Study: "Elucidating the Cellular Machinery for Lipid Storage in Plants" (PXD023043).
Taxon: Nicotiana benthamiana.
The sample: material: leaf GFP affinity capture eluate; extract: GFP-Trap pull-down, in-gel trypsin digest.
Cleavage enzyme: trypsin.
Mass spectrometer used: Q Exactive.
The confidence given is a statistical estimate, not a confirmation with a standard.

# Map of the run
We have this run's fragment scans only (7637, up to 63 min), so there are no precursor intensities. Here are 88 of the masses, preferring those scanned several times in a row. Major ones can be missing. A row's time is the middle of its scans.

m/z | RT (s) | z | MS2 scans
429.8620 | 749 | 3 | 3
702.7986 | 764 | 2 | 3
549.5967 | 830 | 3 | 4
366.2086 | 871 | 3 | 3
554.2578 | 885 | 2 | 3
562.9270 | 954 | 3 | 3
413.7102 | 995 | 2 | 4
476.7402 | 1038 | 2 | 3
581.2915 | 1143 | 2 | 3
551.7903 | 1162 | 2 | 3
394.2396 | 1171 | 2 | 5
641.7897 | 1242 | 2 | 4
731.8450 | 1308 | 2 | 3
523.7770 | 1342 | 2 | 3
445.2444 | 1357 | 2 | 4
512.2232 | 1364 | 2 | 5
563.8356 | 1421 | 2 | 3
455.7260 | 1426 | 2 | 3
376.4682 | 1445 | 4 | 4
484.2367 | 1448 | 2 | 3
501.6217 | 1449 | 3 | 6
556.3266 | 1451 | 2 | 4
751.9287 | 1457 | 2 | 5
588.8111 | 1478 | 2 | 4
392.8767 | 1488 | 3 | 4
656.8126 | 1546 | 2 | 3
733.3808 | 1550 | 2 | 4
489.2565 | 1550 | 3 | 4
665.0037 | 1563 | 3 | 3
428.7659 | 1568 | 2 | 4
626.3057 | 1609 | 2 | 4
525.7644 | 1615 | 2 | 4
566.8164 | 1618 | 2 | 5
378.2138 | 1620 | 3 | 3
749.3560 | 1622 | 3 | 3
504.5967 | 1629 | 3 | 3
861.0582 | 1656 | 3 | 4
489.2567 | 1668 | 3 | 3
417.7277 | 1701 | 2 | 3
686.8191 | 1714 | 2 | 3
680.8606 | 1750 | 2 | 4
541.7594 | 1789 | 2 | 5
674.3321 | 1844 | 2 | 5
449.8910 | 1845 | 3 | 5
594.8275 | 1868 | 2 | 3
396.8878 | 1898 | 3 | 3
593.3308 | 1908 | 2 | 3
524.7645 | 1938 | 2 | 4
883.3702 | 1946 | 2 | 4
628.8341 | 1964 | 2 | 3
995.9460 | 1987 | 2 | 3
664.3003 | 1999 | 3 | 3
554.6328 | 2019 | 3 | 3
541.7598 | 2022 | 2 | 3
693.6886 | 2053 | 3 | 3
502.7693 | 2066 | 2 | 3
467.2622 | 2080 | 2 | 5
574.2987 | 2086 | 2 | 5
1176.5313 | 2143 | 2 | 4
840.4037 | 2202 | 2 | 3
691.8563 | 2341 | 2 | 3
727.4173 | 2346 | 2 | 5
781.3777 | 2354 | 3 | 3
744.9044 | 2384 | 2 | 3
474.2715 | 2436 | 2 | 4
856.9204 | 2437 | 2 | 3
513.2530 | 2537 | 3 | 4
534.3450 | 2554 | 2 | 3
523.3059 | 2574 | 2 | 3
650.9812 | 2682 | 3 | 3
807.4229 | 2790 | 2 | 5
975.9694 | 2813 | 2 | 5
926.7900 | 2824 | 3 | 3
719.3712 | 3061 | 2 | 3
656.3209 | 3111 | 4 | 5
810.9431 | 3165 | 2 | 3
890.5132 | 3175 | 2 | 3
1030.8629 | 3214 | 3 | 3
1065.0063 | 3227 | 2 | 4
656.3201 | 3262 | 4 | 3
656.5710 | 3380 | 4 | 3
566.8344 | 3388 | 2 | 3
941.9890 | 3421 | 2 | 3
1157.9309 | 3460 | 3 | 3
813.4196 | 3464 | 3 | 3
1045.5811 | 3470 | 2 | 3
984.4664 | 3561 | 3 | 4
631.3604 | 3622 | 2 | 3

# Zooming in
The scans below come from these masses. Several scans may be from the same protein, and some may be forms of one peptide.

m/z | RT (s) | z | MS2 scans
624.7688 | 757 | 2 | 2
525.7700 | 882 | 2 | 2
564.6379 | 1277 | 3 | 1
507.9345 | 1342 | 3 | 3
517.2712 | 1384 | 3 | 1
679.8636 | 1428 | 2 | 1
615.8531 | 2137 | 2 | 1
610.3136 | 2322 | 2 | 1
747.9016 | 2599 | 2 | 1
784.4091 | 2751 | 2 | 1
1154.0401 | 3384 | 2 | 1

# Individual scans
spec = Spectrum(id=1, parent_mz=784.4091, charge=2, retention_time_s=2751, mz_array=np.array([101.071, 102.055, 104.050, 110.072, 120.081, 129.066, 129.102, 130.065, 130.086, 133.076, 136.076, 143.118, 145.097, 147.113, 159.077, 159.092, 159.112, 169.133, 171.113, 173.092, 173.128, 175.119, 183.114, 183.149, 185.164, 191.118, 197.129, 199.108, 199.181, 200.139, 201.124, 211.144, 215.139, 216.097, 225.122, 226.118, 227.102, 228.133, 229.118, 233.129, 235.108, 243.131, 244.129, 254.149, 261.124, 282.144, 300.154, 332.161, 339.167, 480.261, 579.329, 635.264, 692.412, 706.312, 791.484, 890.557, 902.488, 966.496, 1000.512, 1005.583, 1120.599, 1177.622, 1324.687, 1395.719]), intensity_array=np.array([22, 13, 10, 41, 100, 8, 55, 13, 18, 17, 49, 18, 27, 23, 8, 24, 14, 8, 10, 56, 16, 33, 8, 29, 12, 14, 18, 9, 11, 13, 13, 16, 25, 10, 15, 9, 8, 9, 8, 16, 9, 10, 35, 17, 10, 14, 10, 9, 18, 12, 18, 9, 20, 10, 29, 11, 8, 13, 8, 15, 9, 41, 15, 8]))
Labelled peaks:
- 175.119: y1 +R
- 480.261: y4 +AAY
- 579.329: y5 +V
- 692.412: y6 +I
- 791.484: y7 +V
- 890.557: y8 +V
- 1005.583: y9 +D
- 1120.599: y10 +D
- 1177.622: y11 +G
- 1324.687: y12 +F
- 1395.719: y13 +A
- 173.092: b2 +TA
- 244.129: b3 +A
- 226.118: b3-H2O
- 145.097: a2
- 143.118: int. VA-CO
- 171.113: int. VA
- 235.108: int. AY
- 120.081: F immonium
- 136.076: Y immonium
Candidate sequences:
  TAAFGDDVVIVAAYR | almost certain, 99%
Protein: acetyl-CoA C-acyltransferase (LOC104242888, A0A1U7YAL7, Nicotiana sylvestris)

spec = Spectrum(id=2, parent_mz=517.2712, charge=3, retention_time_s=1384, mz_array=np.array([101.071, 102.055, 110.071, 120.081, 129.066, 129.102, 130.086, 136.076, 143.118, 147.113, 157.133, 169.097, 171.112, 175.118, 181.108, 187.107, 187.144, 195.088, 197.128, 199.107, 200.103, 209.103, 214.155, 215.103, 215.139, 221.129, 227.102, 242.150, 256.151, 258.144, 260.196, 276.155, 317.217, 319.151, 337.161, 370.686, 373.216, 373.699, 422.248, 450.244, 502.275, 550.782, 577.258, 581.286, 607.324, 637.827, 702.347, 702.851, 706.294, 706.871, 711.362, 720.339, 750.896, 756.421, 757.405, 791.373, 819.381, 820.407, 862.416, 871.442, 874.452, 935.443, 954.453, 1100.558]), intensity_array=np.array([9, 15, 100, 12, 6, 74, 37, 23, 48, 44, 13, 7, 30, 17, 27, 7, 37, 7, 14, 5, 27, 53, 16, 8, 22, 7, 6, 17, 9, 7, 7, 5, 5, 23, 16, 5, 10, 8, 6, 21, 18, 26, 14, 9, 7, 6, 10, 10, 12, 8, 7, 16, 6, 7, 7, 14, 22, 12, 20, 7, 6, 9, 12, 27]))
Labelled peaks:
- 147.113: y1 +K
- 276.155: y2 +E
- 373.216: y6++
- 1100.558: y9 +PEE
- 550.782: y9++
- 607.324: y10++ +L
- 706.871: y12++ +AQ
- 209.103: b2 +HA
- 337.161: b3 +Q
- 450.244: b4 +L
- 581.286: b10++
- 637.827: b11++ +L
- 702.347: b12++ +E
- 129.102: y1-H2O
- 130.086: y1-NH3
- 258.144: y2-H2O
- 319.151: b3-H2O
- 181.108: a2
- 422.248: a4
- 199.107: int. PE-CO
- 200.103: int. AQ
- 214.155: int. QL-CO
- 227.102: int. PE
- 242.150: int. QL
- 101.071: Q immonium
- 102.055: E immonium
- 110.071: H immonium
- 702.851: b12++ M+1
Candidate sequences:
  HAQLPEEARELEK | almost certain, 99%
Protein: ATP-dependent Clp protease ATP-binding subunit clpA homolog CD4B, chloroplastic-like (LOC104220376, A0A1U7W5K1, Nicotiana sylvestris)

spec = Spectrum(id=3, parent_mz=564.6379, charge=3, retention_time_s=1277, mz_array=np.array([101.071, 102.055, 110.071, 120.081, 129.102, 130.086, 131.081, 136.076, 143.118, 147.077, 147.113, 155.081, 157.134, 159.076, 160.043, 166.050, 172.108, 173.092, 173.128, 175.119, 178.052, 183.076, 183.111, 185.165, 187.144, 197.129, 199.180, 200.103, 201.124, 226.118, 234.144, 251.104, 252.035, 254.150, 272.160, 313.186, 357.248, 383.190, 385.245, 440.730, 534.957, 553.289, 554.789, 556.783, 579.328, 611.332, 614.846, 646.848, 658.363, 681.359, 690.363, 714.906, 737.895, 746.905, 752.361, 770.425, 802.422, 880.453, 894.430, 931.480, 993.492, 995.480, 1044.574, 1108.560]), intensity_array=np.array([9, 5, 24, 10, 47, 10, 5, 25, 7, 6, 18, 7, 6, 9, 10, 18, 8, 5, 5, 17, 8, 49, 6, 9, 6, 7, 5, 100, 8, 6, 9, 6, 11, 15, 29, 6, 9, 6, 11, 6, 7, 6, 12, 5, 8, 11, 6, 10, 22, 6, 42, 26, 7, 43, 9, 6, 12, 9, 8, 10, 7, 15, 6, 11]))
Labelled peaks:
- 147.113: y1 +K
- 234.144: y2 +S
- 752.361: y6
- 880.453: y7 +K
- 440.730: y7++
- 995.480: y8 +D
- 1108.560: y9 +I
- 554.789: y9++
- 611.332: y10++ +L
- 646.848: y11++ +A
- 690.363: y12++ +S
- 746.905: y13++ +I
- 200.103: b2 +AQ
- 313.186: b3 +I
- 129.102: y1-H2O
- 130.086: y1-NH3
- 931.480: y8-CH4SO
- 1044.574: y9-CH4SO
- 579.328: y10-CH4SO++
- 614.846: y11-CH4SO++
- 658.363: y12-CH4SO++
- 681.359: y12-H2O++
- 714.906: y13-CH4SO++
- 737.895: y13-H2O++
- 802.422: y14-NH3++
- 183.076: b2-NH3
- 383.190: b4-NH3
- 172.108: a2
- 131.081: int. SA-CO
- 159.076: int. SA
- 173.128: int. IS-CO
- 183.111: int. IS-H2O
- 201.124: int. IS
- 254.150: int. ISA-H2O
- 272.160: int. ISA
- 385.245: int. ISAL
- 101.071: Q immonium
- 102.055: E immonium
Candidate sequences:
  AQISALIDKNKEM[Oxidation]SK | almost certain, 99%
Protein: ATP-dependent Clp protease ATP-binding subunit clpA homolog CD4B, chloroplastic-like (LOC104220376, A0A1U7W5K1, Nicotiana sylvestris)

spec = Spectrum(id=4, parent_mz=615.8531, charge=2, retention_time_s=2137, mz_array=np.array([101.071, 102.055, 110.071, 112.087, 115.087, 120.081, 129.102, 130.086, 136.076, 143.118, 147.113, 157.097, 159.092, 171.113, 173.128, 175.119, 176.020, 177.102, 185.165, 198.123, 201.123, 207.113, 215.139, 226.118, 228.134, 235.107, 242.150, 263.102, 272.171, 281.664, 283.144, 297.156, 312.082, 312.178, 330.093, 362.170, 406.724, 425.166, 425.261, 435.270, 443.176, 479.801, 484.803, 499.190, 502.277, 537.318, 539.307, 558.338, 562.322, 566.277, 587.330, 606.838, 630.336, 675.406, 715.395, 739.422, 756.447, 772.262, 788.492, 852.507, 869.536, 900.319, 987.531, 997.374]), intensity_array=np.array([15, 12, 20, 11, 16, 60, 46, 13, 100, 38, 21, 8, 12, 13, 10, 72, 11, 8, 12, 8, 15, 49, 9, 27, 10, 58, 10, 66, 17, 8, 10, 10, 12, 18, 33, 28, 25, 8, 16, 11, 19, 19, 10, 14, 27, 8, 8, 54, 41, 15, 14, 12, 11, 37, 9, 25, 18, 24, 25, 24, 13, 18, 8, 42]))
Labelled peaks:
- 175.119: y1 +R
- 272.171: y2 +P
- 756.447: y6
- 869.536: y7 +L
- 435.270: y7++
- 484.803: y8++ +V
- 558.338: y9++ +F
- 263.102: b2 +DF
- 362.170: b3 +V
- 539.307: y4-NH3
- 739.422: y6-NH3
- 852.507: y7-NH3
- 235.107: a2
- 101.071: Q immonium
- 112.087: R-NH3 immonium
- 120.081: F immonium
Candidate sequences:
  DFVLSIQRPR | almost certain, 99%
Protein: a variant or close relative of 6-phosphogluconate dehydrogenase, decarboxylating (LOC104224394, A0A1U7W6T5, Nicotiana sylvestris)

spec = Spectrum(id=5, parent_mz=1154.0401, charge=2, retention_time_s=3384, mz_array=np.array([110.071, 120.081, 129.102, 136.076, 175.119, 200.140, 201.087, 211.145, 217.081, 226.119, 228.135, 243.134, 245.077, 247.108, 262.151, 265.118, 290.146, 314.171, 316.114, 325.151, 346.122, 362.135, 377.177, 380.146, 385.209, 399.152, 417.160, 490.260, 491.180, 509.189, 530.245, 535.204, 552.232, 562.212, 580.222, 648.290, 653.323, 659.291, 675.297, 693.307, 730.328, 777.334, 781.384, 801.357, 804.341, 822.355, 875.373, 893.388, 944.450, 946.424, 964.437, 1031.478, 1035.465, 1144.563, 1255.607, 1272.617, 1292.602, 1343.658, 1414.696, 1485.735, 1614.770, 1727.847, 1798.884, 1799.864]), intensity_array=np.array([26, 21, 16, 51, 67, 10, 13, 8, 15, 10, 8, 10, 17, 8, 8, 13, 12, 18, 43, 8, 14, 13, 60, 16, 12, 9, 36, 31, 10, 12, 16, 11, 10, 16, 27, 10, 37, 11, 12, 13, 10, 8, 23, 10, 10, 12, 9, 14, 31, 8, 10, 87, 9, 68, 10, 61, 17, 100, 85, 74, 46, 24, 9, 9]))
Labelled peaks:
- 175.119: y1 +R
- 290.146: y2 +D
- 377.177: y3 +S
- 490.260: y4 +I
- 653.323: y5 +Y
- 781.384: y6 +Q
- 944.450: y7 +Y
- 1031.478: y8 +S
- 1144.563: y9 +L
- 1272.617: y10 +Q
- 1343.658: y11 +A
- 1414.696: y12 +A
- 1485.735: y13 +A
- 1614.770: y14 +E
- 1727.847: y15 +L
- 1798.884: y16 +A
- 265.118: b2 +YT
- 380.146: b3 +D
- 509.189: b4 +E
- 580.222: b5 +A
- 693.307: b6 +L
- 822.355: b7 +E
- 893.388: b8 +A
- 964.437: b9 +A
- 1035.465: b10 +A
- 1255.607: y10-NH3
- 247.108: b2-H2O
- 362.135: b3-H2O
- 491.180: b4-H2O
- 562.212: b5-H2O
- 675.297: b6-H2O
- 804.341: b7-H2O
- 875.373: b8-H2O
- 946.424: b9-H2O
- 552.232: a5
- 201.087: int. EA
- 217.081: int. TD
- 243.134: int. LE
- 245.077: int. DE
- 314.171: int. EAL
- 316.114: int. DEA
- 346.122: int. TDE
- 385.209: int. ALEA
- 417.160: int. TDEA
- 136.076: Y immonium
Candidate sequences:
  YTDEALEAAAQLSYQYISDR | almost certain, 99%
Protein: ATP-dependent Clp protease ATP-binding subunit clpA homolog CD4B, chloroplastic-like (LOC104220376, A0A1U7W5K1, Nicotiana sylvestris)

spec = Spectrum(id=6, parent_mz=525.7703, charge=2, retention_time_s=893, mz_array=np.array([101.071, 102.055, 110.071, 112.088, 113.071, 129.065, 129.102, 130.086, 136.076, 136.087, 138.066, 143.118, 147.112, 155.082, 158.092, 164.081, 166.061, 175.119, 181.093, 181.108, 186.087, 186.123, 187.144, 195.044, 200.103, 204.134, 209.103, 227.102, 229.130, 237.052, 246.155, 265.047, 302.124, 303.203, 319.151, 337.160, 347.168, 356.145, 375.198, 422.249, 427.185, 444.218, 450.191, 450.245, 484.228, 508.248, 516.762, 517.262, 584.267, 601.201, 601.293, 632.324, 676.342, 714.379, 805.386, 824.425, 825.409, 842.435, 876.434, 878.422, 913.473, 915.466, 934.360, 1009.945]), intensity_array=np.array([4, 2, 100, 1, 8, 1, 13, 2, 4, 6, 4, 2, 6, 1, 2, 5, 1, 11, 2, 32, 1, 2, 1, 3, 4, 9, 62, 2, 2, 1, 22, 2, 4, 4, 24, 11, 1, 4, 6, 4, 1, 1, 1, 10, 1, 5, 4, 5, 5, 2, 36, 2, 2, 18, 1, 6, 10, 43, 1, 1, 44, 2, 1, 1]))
Relative to scan 2, the neutral mass is about 499.27 Da lighter. Recurring here: scan 2's b2, b3 and b4. Moved by the same mass: that scan's y9 to 601.293 (y5 here).
Labelled peaks:
- 175.119: y1 +R
- 246.155: y2 +A
- 375.198: y3 +E
- 601.293: y5 +PE
- 714.379: y6 +L
- 842.435: y7 +Q
- 913.473: y8 +A
- 209.103: b2 +HA
- 337.160: b3 +Q
- 450.245: b4 +L
- 676.342: b6 +PE
- 805.386: b7 +E
- 158.092: y1-NH3
- 229.130: y2-NH3
- 584.267: y5-NH3
- 824.425: y7-H2O
- 825.409: y7-NH3
- 319.151: b3-H2O
- 181.108: a2
- 422.249: a4
- 516.762: prec-H2O++
- 517.262: prec-NH3++
- 200.103: int. AQ
- 227.102: int. PE
- 356.145: int. PEE
- 427.185: int. PEEA
- 101.071: Q immonium
- 102.055: E immonium
- 110.071: H immonium
- 112.088: R-NH3 immonium
Candidate sequences:
  HAQLPEEAR | almost certain, 99%
Protein: ATP-dependent Clp protease ATP-binding subunit clpA homolog CD4B, chloroplastic-like (LOC104220376, A0A1U7W5K1, Nicotiana sylvestris)

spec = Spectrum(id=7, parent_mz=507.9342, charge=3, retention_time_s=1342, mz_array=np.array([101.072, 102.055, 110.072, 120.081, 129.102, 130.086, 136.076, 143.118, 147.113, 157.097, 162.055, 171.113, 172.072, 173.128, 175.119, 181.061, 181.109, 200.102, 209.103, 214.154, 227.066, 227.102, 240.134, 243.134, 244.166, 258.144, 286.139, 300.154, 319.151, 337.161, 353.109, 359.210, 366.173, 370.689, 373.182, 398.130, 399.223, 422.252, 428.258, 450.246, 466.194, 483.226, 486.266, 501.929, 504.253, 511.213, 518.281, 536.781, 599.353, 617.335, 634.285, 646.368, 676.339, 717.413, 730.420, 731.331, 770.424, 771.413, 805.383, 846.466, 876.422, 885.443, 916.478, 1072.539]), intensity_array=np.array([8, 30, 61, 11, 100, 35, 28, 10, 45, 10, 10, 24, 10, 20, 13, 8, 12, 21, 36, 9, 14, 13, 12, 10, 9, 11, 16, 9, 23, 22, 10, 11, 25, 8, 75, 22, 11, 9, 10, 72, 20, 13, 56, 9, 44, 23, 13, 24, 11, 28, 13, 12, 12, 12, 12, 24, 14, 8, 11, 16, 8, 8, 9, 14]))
Labelled peaks:
- 147.113: y1 +K
- 518.281: y4 +ELE
- 717.413: y6 +AK
- 359.210: y6++
- 1072.539: y9 +PEE
- 536.781: y9++
- 209.103: b2 +HA
- 337.161: b3 +Q
- 450.246: b4 +L
- 676.339: b6 +PE
- 805.383: b7 +E
- 876.422: b8 +A
- 129.102: y1-H2O
- 130.086: y1-NH3
- 258.144: y2-H2O
- 319.151: b3-H2O
- 181.109: a2
- 422.252: a4
- 501.929: prec-H2O+++
- 101.072: Q immonium
- 102.055: E immonium
- 110.072: H immonium
Candidate sequences:
  HAQLPEEAKELEK | almost certain, 99%
Protein: a variant or close relative of ATP-dependent Clp protease ATP-binding subunit clpA homolog CD4B, chloroplastic-like (LOC104220376, A0A1U7W5K1, Nicotiana sylvestris)

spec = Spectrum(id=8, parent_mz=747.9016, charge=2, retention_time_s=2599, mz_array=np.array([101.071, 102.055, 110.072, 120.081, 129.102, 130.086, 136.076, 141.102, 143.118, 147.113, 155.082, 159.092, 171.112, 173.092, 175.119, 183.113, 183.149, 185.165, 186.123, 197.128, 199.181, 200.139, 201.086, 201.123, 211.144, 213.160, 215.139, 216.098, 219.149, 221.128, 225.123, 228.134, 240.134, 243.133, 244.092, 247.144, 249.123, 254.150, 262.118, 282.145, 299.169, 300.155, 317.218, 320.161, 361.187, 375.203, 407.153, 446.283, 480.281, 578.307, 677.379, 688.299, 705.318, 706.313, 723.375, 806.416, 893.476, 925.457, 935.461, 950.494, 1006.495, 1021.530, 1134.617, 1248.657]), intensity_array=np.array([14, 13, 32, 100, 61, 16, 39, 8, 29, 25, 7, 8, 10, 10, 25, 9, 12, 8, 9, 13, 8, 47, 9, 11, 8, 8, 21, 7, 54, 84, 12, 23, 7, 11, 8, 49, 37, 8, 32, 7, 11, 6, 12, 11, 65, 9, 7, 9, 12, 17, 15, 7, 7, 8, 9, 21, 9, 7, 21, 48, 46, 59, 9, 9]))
Labelled peaks:
- 147.113: y1 +K
- 317.218: y3 +AV
- 480.281: y4 +Y
- 893.476: y8
- 950.494: y9 +G
- 1021.530: y10 +A
- 1134.617: y11 +I
- 1248.657: y12 +N
- 247.144: b2 +VF
- 361.187: b3 +N
- 129.102: y1-H2O
- 130.086: y1-NH3
- 219.149: a2
- 228.134: int. GGI
- 299.169: int. NIA
- 375.203: int. FNI
- 407.153: int. NEY
- 102.055: E immonium
- 120.081: F immonium
- 136.076: Y immonium
Candidate sequences:
  VFNIAGGINEYAVK | almost certain, 99%
Protein: Rhodanese-like/PpiC domain-containing protein 12 (LOC104237153, A0A1U7XRL9, Nicotiana sylvestris)

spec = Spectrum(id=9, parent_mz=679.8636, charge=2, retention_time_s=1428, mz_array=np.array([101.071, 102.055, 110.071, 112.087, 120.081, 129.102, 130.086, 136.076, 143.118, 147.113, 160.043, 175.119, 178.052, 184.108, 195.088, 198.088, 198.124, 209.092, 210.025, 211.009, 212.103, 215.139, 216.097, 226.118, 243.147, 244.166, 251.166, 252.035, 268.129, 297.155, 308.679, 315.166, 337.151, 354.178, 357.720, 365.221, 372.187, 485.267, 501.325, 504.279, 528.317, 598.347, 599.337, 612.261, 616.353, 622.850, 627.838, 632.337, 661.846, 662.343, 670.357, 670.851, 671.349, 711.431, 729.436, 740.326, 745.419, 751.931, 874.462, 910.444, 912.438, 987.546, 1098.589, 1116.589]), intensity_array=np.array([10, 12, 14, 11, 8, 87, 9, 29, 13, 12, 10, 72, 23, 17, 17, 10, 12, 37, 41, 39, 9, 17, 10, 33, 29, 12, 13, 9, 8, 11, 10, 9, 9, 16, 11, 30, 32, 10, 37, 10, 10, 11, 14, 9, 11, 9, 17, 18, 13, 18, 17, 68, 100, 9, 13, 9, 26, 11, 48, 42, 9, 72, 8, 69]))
Labelled peaks:
- 175.119: y1 +R
- 504.279: y4 +VTE
- 632.337: y5 +Q
- 745.419: y6 +L
- 874.462: y7 +E
- 987.546: y8 +I
- 1116.589: y9 +E
- 622.850: y10++ +K
- 243.147: b2 +NK
- 372.187: b3 +E
- 485.267: b4 +I
- 1098.589: y9-H2O
- 226.118: b2-NH3
- 354.178: b3-H2O
- 671.349: prec-NH3++
- 101.071: Q immonium
- 102.055: E immonium
- 112.087: R-NH3 immonium
Candidate sequences:
  NKEIELQVTER | highly likely, 90%
Protein: ATP-dependent Clp protease ATP-binding subunit clpA homolog CD4B, chloroplastic-like (LOC104220376, A0A1U7W5K1, Nicotiana sylvestris)

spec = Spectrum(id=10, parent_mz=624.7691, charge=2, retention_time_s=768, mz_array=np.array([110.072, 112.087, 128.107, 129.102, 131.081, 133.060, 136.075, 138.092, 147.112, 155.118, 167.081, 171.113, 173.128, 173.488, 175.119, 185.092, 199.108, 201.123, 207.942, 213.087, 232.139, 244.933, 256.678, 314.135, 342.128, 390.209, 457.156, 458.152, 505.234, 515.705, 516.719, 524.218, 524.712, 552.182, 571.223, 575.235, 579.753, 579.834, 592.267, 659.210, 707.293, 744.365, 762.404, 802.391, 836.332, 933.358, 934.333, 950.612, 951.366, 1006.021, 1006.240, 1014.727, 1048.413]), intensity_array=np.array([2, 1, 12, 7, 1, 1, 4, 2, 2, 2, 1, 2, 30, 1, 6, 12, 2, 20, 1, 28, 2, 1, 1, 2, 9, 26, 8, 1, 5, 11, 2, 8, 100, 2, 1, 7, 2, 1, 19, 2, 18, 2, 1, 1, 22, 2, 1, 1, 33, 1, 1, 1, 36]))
Labelled peaks: none made
Candidate sequences: no reliable match

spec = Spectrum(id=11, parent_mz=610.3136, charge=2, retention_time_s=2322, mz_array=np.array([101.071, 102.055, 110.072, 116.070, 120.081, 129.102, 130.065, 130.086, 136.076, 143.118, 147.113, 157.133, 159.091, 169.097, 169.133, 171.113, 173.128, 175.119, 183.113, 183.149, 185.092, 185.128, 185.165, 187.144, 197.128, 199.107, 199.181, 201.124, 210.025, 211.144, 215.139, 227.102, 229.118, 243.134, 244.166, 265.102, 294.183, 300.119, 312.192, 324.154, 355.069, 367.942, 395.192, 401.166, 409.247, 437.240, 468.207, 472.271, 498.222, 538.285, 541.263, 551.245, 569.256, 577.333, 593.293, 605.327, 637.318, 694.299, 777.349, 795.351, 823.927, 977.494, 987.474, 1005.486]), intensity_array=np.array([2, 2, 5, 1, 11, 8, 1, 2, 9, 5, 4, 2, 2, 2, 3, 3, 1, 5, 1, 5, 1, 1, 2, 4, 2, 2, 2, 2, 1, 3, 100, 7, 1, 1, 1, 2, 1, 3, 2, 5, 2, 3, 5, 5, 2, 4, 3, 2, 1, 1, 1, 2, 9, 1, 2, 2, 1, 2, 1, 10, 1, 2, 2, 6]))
Labelled peaks:
- 215.139: y2 +PV
- 199.107: b2 +TP
- 401.166: b4 +SD
- 498.222: b5 +P
- 569.256: b6 +A
- 795.351: b8 +PE
- 1005.486: b10 +PI
- 197.128: y2-H2O
- 551.245: b6-H2O
- 987.474: b10-H2O
- 171.113: a2
- 541.263: a6
- 977.494: a10
- 169.097: int. PA
- 183.149: int. PI-CO
- 185.092: int. PS
- 211.144: int. PI
- 227.102: int. PE
- 300.119: int. PSD
- 324.154: int. PEP
- 395.192: int. PAPE
- 437.240: int. PEPI
- 468.207: int. PSDPA
- 605.327: int. PAPEPI
- 102.055: E immonium
Candidate sequences:
  TPSDPAPEPIPV | almost certain, 99%
Protein: ATP-dependent Clp protease ATP-binding subunit clpA homolog CD4B, chloroplastic-like (LOC104220376, A0A1U7W5K1, Nicotiana sylvestris)

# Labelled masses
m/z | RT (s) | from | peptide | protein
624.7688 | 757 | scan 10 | no label | -
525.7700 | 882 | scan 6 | HAQLPEEAR | ATP-dependent Clp protease ATP-binding subunit clpA homolog CD4B, chloroplastic-like (A0A1U7W5K1)
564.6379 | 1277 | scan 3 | AQISALIDKNKEM[Oxidation]SK | ATP-dependent Clp protease ATP-binding subunit clpA homolog CD4B, chloroplastic-like (A0A1U7W5K1)
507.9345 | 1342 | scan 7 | HAQLPEEAKELEK | a variant or close relative of ATP-dependent Clp protease ATP-binding subunit clpA homolog CD4B, chloroplastic-like (A0A1U7W5K1)
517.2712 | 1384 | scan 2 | HAQLPEEARELEK | ATP-dependent Clp protease ATP-binding subunit clpA homolog CD4B, chloroplastic-like (A0A1U7W5K1)
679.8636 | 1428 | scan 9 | NKEIELQVTER | ATP-dependent Clp protease ATP-binding subunit clpA homolog CD4B, chloroplastic-like (A0A1U7W5K1)
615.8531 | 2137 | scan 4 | DFVLSIQRPR | a variant or close relative of 6-phosphogluconate dehydrogenase, decarboxylating (A0A1U7W6T5)
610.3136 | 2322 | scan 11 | TPSDPAPEPIPV | ATP-dependent Clp protease ATP-binding subunit clpA homolog CD4B, chloroplastic-like (A0A1U7W5K1)
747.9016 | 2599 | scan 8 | VFNIAGGINEYAVK | Rhodanese-like/PpiC domain-containing protein 12 (A0A1U7XRL9)
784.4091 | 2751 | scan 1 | TAAFGDDVVIVAAYR | acetyl-CoA C-acyltransferase (A0A1U7YAL7)
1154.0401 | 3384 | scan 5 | YTDEALEAAAQLSYQYISDR | ATP-dependent Clp protease ATP-binding subunit clpA homolog CD4B, chloroplastic-like (A0A1U7W5K1)

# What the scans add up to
- Scans 2, 3, 5, 6, 7, 9 and 11: 7 peptides of ATP-dependent Clp protease ATP-binding subunit clpA homolog CD4B, chloroplastic-like (LOC104220376, A0A1U7W5K1, Nicotiana sylvestris) or of its close relatives.